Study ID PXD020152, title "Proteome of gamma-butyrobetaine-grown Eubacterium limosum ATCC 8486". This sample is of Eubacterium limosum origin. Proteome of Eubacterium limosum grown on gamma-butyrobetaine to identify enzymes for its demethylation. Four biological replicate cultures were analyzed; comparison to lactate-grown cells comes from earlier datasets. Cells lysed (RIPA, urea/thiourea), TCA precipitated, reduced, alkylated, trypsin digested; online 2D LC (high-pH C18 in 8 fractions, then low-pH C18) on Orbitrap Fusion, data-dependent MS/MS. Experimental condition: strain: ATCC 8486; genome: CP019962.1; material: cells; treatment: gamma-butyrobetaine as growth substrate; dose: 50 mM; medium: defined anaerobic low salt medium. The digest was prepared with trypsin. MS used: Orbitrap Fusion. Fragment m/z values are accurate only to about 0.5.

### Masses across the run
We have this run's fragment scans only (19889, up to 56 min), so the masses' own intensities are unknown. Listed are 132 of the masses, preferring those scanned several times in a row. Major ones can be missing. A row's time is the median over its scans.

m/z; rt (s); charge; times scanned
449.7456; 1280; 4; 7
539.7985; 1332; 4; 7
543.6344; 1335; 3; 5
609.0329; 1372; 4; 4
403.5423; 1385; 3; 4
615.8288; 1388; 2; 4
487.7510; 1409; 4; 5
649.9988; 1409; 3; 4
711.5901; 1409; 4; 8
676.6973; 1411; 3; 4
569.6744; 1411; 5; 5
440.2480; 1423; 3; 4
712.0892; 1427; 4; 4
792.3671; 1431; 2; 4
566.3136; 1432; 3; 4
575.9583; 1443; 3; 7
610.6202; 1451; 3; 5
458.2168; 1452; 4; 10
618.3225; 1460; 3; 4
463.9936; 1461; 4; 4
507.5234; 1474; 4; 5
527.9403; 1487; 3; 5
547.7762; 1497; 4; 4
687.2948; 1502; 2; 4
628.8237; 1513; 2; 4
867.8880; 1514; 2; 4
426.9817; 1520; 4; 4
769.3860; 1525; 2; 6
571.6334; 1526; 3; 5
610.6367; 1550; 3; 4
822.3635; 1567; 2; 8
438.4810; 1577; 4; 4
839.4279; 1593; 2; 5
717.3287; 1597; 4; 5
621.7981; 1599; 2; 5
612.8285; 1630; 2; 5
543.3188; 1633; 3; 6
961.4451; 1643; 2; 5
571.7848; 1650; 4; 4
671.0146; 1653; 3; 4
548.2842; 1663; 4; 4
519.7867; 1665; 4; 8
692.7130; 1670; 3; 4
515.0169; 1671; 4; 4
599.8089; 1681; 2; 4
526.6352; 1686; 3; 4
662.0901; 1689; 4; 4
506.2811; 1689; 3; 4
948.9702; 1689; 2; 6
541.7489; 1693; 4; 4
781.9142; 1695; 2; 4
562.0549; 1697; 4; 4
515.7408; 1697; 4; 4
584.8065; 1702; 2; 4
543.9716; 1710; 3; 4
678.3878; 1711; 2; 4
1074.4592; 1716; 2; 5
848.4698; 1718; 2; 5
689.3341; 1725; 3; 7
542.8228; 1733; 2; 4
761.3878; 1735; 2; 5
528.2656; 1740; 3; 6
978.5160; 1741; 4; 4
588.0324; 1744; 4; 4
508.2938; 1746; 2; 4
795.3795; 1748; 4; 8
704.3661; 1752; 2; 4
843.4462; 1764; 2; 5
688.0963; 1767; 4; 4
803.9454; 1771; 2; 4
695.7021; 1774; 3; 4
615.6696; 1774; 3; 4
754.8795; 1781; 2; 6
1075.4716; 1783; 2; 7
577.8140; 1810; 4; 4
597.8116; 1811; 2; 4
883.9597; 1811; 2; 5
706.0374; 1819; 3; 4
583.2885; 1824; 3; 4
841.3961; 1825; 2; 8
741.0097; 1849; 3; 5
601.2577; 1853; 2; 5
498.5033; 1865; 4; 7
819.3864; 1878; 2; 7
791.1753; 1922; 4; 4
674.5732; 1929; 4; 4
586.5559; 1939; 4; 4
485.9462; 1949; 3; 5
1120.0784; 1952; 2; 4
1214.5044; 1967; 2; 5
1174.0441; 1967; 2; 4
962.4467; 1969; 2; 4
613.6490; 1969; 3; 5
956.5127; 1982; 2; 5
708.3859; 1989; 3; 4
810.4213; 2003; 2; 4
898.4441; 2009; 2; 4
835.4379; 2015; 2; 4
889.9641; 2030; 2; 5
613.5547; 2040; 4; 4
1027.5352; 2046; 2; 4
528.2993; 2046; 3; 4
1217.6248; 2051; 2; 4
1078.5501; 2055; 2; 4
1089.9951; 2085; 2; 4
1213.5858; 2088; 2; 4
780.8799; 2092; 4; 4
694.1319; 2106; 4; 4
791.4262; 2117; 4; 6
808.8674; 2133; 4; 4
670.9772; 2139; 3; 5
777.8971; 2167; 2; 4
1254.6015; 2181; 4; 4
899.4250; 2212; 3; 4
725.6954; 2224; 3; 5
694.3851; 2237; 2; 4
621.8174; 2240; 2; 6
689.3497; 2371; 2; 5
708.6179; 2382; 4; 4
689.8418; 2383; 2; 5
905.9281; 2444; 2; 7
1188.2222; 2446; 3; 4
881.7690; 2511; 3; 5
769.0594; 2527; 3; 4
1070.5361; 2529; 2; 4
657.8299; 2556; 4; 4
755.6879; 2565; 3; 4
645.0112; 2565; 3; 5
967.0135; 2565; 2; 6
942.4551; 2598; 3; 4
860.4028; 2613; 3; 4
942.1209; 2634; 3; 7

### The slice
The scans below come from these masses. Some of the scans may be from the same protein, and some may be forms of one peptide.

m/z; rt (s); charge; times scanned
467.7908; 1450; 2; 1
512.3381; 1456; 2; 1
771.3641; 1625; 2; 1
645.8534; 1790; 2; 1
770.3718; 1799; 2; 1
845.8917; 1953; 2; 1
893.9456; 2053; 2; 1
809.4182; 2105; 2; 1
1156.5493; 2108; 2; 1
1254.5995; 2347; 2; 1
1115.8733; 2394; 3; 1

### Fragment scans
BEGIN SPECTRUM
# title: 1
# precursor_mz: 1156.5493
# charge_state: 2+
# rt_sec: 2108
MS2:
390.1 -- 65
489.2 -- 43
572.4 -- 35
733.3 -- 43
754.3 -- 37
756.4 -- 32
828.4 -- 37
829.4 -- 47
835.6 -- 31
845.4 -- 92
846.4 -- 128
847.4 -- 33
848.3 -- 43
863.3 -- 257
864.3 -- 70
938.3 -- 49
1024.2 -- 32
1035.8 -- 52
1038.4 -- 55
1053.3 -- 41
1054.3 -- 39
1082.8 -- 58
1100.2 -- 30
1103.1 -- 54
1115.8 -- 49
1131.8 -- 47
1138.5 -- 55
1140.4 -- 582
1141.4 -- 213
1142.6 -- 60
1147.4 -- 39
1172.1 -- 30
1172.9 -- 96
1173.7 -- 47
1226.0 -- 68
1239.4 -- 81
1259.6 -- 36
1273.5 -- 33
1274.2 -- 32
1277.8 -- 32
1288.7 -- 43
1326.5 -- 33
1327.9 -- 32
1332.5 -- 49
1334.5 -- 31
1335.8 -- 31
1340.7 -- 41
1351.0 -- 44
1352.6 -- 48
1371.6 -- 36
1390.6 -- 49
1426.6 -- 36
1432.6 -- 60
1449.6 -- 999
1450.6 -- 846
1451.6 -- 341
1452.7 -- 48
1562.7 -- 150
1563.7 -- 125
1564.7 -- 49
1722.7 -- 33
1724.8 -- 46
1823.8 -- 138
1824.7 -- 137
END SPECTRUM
Putative peptide: NQFVTC[Carbamidomethyl]IPLVSDNEEDLYR (99%)
From: 3-dehydroquinate dehydratase (aroD, A0ABT5UUH1)
Labelled peaks:
390.1	b_3
489.2	b_4
733.3	b_6-NH3
845.4	b_7-H2O
846.4	b_7-NH3
847.4	b_7-NH3 13C
863.3	b_7
864.3	b_7 13C
938.3	y_7
1053.3	y_8
1140.4	y_9
1141.4	y_9 13C
1147.4	prec-H2O++
1239.4	y_10
1259.6	b_11
1334.5	y_11-H2O
1352.6	y_11
1432.6	y_12-NH3
1449.6	y_12
1450.6	y_12 13C
1562.7	y_13
1563.7	y_13 13C
1722.7	y_14
1823.8	y_15
1824.7	y_15 13C

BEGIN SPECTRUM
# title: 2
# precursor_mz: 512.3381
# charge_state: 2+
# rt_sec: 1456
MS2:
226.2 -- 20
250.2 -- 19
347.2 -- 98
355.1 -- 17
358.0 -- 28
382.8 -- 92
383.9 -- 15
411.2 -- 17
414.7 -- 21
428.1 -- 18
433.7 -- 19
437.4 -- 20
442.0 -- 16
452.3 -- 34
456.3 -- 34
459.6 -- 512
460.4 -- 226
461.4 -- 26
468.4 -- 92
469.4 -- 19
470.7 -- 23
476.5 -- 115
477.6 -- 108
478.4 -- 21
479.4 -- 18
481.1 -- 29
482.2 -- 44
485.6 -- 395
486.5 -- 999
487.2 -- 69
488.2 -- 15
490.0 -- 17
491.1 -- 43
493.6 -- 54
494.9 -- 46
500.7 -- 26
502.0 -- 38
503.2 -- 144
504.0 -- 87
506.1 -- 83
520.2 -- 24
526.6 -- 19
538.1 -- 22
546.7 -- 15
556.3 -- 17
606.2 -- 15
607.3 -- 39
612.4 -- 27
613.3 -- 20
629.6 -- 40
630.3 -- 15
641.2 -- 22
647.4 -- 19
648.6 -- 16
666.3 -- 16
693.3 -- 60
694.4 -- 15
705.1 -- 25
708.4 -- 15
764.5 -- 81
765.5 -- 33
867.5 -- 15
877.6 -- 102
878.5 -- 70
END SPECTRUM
Putative peptide: RVVLPQAIK (99%)
From: Amino acid ABC transporter permease (B2M23_07335, A0A0U3FVD5)
Labelled peaks:
347.2	b_6++
382.8	b_7++
468.4	b_4
469.4	b_4 13C
503.2	prec-H2O++
693.3	b_6
694.4	b_6 13C
764.5	b_7
765.5	b_7 13C
877.6	b_8
878.5	b_8 13C

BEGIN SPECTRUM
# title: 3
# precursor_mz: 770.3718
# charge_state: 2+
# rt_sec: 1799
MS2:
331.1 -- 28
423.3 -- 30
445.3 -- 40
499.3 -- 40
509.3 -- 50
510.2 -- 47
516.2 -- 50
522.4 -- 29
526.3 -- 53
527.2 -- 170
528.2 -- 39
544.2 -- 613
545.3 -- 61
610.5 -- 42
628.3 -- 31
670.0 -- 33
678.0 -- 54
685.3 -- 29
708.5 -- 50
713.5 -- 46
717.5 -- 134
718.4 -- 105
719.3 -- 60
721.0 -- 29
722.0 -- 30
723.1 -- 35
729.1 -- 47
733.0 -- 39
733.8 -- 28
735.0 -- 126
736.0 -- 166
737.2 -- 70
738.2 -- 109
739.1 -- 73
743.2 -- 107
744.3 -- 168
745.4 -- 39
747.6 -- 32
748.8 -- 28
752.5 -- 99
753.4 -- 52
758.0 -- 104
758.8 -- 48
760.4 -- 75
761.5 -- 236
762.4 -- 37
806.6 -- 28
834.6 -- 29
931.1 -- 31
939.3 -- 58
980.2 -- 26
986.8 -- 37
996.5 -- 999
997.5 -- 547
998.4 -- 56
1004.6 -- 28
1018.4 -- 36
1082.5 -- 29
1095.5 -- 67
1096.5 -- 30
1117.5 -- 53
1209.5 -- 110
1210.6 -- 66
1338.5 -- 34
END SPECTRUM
Putative peptide: NSENVPVDYVEFK (99%)
From: Rqc2 homolog RqcH (rqcH, A0ABT5UPH6)
Labelled peaks:
331.1	b_3
423.3	y_3
445.3	b_4
516.2	a_5
522.4	y_4
527.2	b_5-NH3
528.2	b_5-NH3 13C
544.2	b_5
545.3	b_5 13C
685.3	y_5
761.5	prec-H2O++
996.5	y_8
997.5	y_8 13C
1018.4	b_9
1095.5	y_9
1096.5	y_9 13C
1117.5	b_10
1209.5	y_10
1210.6	y_10 13C
1338.5	y_11

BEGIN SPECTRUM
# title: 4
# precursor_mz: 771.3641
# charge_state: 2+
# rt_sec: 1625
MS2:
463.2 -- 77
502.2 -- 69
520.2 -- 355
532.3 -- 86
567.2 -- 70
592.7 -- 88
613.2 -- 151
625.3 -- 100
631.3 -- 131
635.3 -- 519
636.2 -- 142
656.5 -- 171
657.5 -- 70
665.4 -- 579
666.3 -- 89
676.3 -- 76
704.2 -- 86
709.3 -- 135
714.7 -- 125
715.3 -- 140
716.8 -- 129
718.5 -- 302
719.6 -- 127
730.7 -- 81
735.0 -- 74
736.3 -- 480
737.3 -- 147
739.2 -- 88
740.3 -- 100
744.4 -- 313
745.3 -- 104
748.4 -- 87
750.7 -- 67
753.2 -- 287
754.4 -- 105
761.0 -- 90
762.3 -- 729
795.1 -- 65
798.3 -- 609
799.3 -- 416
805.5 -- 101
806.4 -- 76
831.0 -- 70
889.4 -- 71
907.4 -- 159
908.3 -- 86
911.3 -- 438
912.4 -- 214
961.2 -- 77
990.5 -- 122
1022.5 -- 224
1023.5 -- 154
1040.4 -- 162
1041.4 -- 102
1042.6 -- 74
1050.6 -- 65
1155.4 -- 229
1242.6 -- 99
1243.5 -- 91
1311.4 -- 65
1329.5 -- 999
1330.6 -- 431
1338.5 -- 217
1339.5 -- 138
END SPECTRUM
Putative peptide: LVSSDELYDGC[Carbamidomethyl]VGK (99%)
From: Flavoprotein (B2M23_06175, A0AAC9QT21)
Labelled peaks:
463.2	y_4
520.2	y_5
613.2	b_6-H2O
631.3	b_6
635.3	y_6
636.2	y_6 13C
665.4	y_12++
714.7	y_13++
744.4	b_7
745.3	b_7 13C
762.3	prec-H2O++
798.3	y_7
889.4	b_8-H2O
907.4	b_8
908.3	b_8 13C
911.3	y_8
912.4	y_8 13C
1022.5	b_9
1023.5	b_9 13C
1040.4	y_9
1041.4	y_9 13C
1155.4	y_10
1242.6	y_11
1243.5	y_11 13C
1311.4	y_12-H2O
1329.5	y_12
1330.6	y_12 13C
1338.5	b_12
1339.5	b_12 13C

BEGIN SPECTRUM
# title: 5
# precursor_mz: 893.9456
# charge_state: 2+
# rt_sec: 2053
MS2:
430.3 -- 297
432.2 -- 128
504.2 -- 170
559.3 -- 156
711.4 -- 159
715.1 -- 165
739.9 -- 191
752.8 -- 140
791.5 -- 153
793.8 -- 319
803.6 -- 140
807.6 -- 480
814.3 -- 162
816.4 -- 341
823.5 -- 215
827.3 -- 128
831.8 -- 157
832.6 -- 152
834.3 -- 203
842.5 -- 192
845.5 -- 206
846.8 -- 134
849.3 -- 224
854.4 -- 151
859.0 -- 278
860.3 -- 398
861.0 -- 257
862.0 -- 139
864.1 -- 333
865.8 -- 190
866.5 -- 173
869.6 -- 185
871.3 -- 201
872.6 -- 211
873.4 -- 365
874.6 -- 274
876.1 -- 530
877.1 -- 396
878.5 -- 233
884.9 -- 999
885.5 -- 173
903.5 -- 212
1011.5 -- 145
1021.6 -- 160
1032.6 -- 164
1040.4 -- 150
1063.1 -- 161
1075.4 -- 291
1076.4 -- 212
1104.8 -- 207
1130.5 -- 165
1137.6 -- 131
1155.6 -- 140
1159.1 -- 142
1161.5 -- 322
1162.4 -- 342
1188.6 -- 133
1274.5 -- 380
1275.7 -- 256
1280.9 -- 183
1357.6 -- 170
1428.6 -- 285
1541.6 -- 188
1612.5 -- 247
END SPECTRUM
Putative peptide: DGLNIIEESGEAEALAR (99%)
From: Glycerol kinase (glpK_2, A0A6N3F645)
Labelled peaks:
430.3	y_4
559.3	y_5
816.4	y_8
866.5	b_8-H2O
884.9	prec-H2O++
903.5	y_9
1011.5	b_10-NH3
1032.6	y_10
1161.5	y_11
1274.5	y_12
1275.7	y_12 13C
1357.6	b_13
1428.6	b_14
1541.6	b_15

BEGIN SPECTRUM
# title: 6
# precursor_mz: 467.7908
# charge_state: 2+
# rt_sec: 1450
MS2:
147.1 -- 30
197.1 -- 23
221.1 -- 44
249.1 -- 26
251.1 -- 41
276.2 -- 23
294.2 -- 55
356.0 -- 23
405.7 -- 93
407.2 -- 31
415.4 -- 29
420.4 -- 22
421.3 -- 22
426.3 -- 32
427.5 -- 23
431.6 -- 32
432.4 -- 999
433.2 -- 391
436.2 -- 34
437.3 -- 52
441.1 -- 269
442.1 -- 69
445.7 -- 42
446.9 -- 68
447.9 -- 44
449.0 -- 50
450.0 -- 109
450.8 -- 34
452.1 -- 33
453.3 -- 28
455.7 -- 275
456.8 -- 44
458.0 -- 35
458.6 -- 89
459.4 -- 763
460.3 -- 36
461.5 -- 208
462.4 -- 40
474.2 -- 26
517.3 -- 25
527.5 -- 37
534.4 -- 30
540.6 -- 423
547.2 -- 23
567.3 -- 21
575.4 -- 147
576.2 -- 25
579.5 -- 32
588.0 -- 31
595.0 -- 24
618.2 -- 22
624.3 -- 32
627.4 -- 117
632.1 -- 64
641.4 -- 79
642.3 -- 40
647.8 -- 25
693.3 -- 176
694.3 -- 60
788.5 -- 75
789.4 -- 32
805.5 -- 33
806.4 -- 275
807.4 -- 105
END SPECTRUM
Putative peptide: KLNTAIFK (98%)
From: 1,4-alpha-glucan branching enzyme GlgB (glgB, A0AAC9W246)
Labelled peaks:
147.1	y_1
294.2	y_2
407.2	y_3
458.6	prec-H2O++
624.3	b_6-NH3
641.4	b_6
642.3	b_6 13C
693.3	y_6
694.3	y_6 13C
806.4	y_7
807.4	y_7 13C

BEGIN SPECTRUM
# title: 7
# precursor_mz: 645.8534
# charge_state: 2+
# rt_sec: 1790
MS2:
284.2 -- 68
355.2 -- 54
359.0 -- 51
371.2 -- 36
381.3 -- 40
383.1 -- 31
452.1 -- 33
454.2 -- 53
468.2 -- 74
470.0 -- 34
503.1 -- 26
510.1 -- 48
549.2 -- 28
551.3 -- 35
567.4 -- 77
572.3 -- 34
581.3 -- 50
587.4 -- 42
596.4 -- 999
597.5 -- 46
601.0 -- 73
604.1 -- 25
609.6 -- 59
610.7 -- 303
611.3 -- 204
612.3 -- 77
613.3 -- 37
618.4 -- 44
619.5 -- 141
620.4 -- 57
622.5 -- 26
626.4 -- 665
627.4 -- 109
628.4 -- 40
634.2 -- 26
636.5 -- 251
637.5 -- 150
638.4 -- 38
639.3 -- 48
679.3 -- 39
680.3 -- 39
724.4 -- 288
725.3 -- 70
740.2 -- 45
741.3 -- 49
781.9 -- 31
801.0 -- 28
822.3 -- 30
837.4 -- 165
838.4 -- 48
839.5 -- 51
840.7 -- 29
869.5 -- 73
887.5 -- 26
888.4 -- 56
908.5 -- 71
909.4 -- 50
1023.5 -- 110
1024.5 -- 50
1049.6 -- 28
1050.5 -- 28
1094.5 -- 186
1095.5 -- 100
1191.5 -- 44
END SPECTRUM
Putative peptide: VPADAIITEYAK (99%)
From: Flavoprotein (B2M23_06175, A0AAC9QT21)
Labelled peaks:
355.2	a_4
381.3	y_3
383.1	b_4
454.2	b_5
567.4	b_6
596.4	y_11++
611.3	y_5
612.3	y_5 13C
636.5	prec-H2O++
724.4	y_6
725.3	y_6 13C
837.4	y_7
838.4	y_7 13C
908.5	y_8
909.4	y_8 13C
1023.5	y_9
1024.5	y_9 13C
1094.5	y_10
1095.5	y_10 13C
1191.5	y_11

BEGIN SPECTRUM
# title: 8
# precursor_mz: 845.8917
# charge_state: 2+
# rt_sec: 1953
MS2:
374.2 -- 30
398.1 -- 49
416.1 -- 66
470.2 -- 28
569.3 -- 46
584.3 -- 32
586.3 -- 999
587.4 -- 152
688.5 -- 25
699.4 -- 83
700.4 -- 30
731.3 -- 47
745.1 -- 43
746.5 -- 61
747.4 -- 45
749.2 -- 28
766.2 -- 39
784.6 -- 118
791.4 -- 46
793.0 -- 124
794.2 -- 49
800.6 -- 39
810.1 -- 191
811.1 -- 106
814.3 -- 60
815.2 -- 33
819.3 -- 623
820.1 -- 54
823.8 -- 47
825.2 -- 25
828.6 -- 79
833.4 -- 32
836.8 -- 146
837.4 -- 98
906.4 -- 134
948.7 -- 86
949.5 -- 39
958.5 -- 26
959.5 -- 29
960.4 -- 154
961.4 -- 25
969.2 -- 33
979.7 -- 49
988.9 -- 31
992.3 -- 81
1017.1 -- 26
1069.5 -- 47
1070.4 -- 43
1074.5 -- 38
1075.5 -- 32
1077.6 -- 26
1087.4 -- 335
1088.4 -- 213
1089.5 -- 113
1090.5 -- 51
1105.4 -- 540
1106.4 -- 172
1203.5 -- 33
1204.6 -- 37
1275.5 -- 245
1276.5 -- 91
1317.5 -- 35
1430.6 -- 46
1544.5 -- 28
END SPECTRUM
Putative peptide: DSGGVWEC[Carbamidomethyl]TIPDLNK (99%)
From: 1,4-alpha-glucan branching enzyme GlgB (glgB, A0AAC9W246)
Labelled peaks:
374.2	y_3
398.1	b_5-H2O
416.1	b_5
569.3	y_5-NH3
584.3	b_6-H2O
586.3	y_5
587.4	y_5 13C
699.4	y_6
700.4	y_6 13C
731.3	b_7
800.6	y_7
836.8	prec-H2O++
960.4	y_8
961.4	y_8 13C
992.3	b_9
1087.4	b_10-H2O
1088.4	b_10-H2O 13C
1089.5	y_9
1090.5	y_9 13C
1105.4	b_10
1106.4	b_10 13C
1275.5	y_10
1276.5	y_10 13C
1317.5	b_12
1430.6	b_13
1544.5	b_14

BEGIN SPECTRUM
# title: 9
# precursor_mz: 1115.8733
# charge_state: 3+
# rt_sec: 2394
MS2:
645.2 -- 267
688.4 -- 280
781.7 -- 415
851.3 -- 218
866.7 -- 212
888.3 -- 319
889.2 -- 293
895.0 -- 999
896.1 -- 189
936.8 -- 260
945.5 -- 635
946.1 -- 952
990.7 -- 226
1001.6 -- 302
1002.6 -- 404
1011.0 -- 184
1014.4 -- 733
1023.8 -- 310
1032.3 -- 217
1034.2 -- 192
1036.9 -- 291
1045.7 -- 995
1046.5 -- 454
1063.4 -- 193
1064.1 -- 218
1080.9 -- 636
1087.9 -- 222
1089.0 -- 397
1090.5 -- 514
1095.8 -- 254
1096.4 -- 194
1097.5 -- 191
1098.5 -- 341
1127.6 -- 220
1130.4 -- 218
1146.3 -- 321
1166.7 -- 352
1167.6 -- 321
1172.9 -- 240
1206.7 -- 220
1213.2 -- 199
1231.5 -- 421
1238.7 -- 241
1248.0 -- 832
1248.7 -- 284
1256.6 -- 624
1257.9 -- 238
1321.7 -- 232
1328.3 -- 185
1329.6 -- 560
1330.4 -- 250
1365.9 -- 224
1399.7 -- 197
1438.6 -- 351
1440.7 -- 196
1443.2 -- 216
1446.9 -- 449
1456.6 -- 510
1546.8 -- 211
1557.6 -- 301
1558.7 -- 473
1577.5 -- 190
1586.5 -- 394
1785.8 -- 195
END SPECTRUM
Putative peptide: TTEEQVYYLESLTGGLDQSTELNELDEIR (99%)
From: Rqc2 homolog RqcH (rqcH, A0ABT5UPH6)
Labelled peaks:
645.2	y_5
688.4	b_6
851.3	b_7
866.7	y_15++
888.3	y_7
895.0	y_16++
945.5	y_17++
1001.6	y_8
1014.4	b_8 or b_18++
1045.7	y_19++
1127.6	b_9
1130.4	y_9
1166.7	y_21++
1172.9	b_21++
1231.5	y_10
1238.7	b_10-H2O
1248.0	y_22++
1256.6	b_10
1329.6	y_23++
1438.6	b_12-H2O
1443.2	y_25++
1446.9	y_12
1456.6	b_12
1557.6	b_13
1586.5	b_28++

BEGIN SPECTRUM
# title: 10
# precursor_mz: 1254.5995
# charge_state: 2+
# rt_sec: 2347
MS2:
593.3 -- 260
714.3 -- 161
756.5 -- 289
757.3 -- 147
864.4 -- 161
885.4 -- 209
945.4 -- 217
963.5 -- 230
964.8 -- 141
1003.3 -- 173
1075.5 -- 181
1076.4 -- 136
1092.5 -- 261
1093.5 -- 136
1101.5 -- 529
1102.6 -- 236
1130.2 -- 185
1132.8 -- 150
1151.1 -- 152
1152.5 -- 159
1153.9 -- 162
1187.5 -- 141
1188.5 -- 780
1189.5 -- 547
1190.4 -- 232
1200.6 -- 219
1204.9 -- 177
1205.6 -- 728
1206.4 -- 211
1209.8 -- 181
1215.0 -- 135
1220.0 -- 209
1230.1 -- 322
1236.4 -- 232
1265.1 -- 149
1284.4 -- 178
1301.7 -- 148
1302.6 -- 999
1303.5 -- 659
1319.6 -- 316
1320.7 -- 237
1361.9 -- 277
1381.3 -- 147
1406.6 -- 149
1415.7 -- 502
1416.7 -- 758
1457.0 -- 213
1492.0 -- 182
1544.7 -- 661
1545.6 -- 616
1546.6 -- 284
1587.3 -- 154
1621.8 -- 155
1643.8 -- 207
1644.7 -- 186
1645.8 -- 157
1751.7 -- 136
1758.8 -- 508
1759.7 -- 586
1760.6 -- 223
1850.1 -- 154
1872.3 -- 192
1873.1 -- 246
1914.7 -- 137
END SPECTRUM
Putative peptide: SNAVTYIDVELNSSEEYFEAVK selected as M+1 (99%)
From: 3-dehydroquinate dehydratase (aroD, A0ABT5UUH1)
Labelled peaks:
593.3	y_5
756.5	y_6
757.3	y_6 13C
864.4	b_8
885.4	y_7
945.4	b_9-H2O
963.5	b_9
1075.5	b_10-NH3
1076.4	b_10-NH3 13C
1092.5	b_10
1093.5	b_10 13C
1101.5	y_9
1102.6	y_9 13C
1187.5	b_11-H2O
1188.5	y_10
1189.5	y_10 13C
1205.6	b_11
1302.6	y_11
1303.5	y_11 13C
1319.6	b_12
1320.7	b_12 13C
1406.6	b_13
1415.7	y_12
1544.7	y_13
1545.6	y_13 13C
1643.8	y_14
1644.7	y_14 13C
1751.7	b_16
1758.8	y_15
1759.7	y_15 13C
1914.7	b_17

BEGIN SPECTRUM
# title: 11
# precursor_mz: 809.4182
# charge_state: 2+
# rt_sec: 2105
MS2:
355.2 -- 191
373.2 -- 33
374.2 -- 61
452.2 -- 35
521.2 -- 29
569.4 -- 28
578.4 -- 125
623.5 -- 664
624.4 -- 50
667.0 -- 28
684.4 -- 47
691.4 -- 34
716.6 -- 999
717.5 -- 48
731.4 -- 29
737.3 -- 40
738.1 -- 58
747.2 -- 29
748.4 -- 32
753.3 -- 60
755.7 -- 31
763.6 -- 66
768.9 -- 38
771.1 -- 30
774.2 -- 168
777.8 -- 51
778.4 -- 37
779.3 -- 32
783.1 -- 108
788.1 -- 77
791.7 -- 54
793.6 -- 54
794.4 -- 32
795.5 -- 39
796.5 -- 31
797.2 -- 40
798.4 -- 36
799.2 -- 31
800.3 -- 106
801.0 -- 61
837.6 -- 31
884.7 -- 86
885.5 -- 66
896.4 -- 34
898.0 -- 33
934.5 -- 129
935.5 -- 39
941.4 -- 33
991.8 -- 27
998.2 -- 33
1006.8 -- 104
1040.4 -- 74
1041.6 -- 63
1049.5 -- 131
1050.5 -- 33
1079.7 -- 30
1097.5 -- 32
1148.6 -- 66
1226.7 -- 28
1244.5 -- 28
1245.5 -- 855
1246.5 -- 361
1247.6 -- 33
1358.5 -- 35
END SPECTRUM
Putative peptide: VSWPVDEGGLGFNLK (99%)
From: 1,4-alpha-glucan branching enzyme GlgB (glgB, A0AAC9W246)
Labelled peaks:
355.2	b_3-H2O
373.2	b_3
374.2	y_3
452.2	b_4-H2O
521.2	y_4
569.4	b_5
578.4	y_5
623.5	y_12++
684.4	b_6
691.4	y_6
716.6	y_13++
731.4	y_7-NH3
748.4	y_7
800.3	prec-H2O++
934.5	y_9
935.5	y_9 13C
1040.4	b_10
1049.5	y_10
1050.5	y_10 13C
1097.5	b_11
1148.6	y_11
1226.7	b_12-H2O
1245.5	y_12
1246.5	y_12 13C

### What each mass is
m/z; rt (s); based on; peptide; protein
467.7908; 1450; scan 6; KLNTAIFK; glgB
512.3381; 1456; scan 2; RVVLPQAIK; Amino acid ABC transporter permease (A0A0U3FVD5)
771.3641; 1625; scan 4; LVSSDELYDGC[Carbamidomethyl]VGK; Flavoprotein (A0AAC9QT21)
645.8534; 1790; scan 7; VPADAIITEYAK; Flavoprotein (A0AAC9QT21)
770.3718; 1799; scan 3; NSENVPVDYVEFK; rqcH
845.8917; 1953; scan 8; DSGGVWEC[Carbamidomethyl]TIPDLNK; glgB
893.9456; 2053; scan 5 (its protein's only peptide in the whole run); DGLNIIEESGEAEALAR; Glycerol kinase (A0A6N3F645) (rests on one peptide)
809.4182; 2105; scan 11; VSWPVDEGGLGFNLK; glgB
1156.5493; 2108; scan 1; NQFVTC[Carbamidomethyl]IPLVSDNEEDLYR; aroD
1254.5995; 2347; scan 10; SNAVTYIDVELNSSEEYFEAVK selected as M+1; aroD
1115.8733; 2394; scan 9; TTEEQVYYLESLTGGLDQSTELNELDEIR; rqcH

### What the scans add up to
- Scans 1 and 10: 2 peptides of 3-dehydroquinate dehydratase (aroD, A0ABT5UUH1). These scans cover residues 5-23 and 95-116 of its 238 residues.
- Scans 3 and 9: 2 peptides of Rqc2 homolog RqcH (rqcH, A0ABT5UPH6). These scans cover residues 419-447 and 548-560 of its 603 residues.
- Scans 4 and 7: 2 peptides of Flavoprotein (B2M23_06175, A0AAC9QT21). These scans cover residues 188-201 and 254-265 of its 278 residues.
- Scans 6, 8 and 11: 3 peptides of 1,4-alpha-glucan branching enzyme GlgB (glgB, A0AAC9W246). These scans cover residues 64-78, 332-339 and 357-371 of its 671 residues.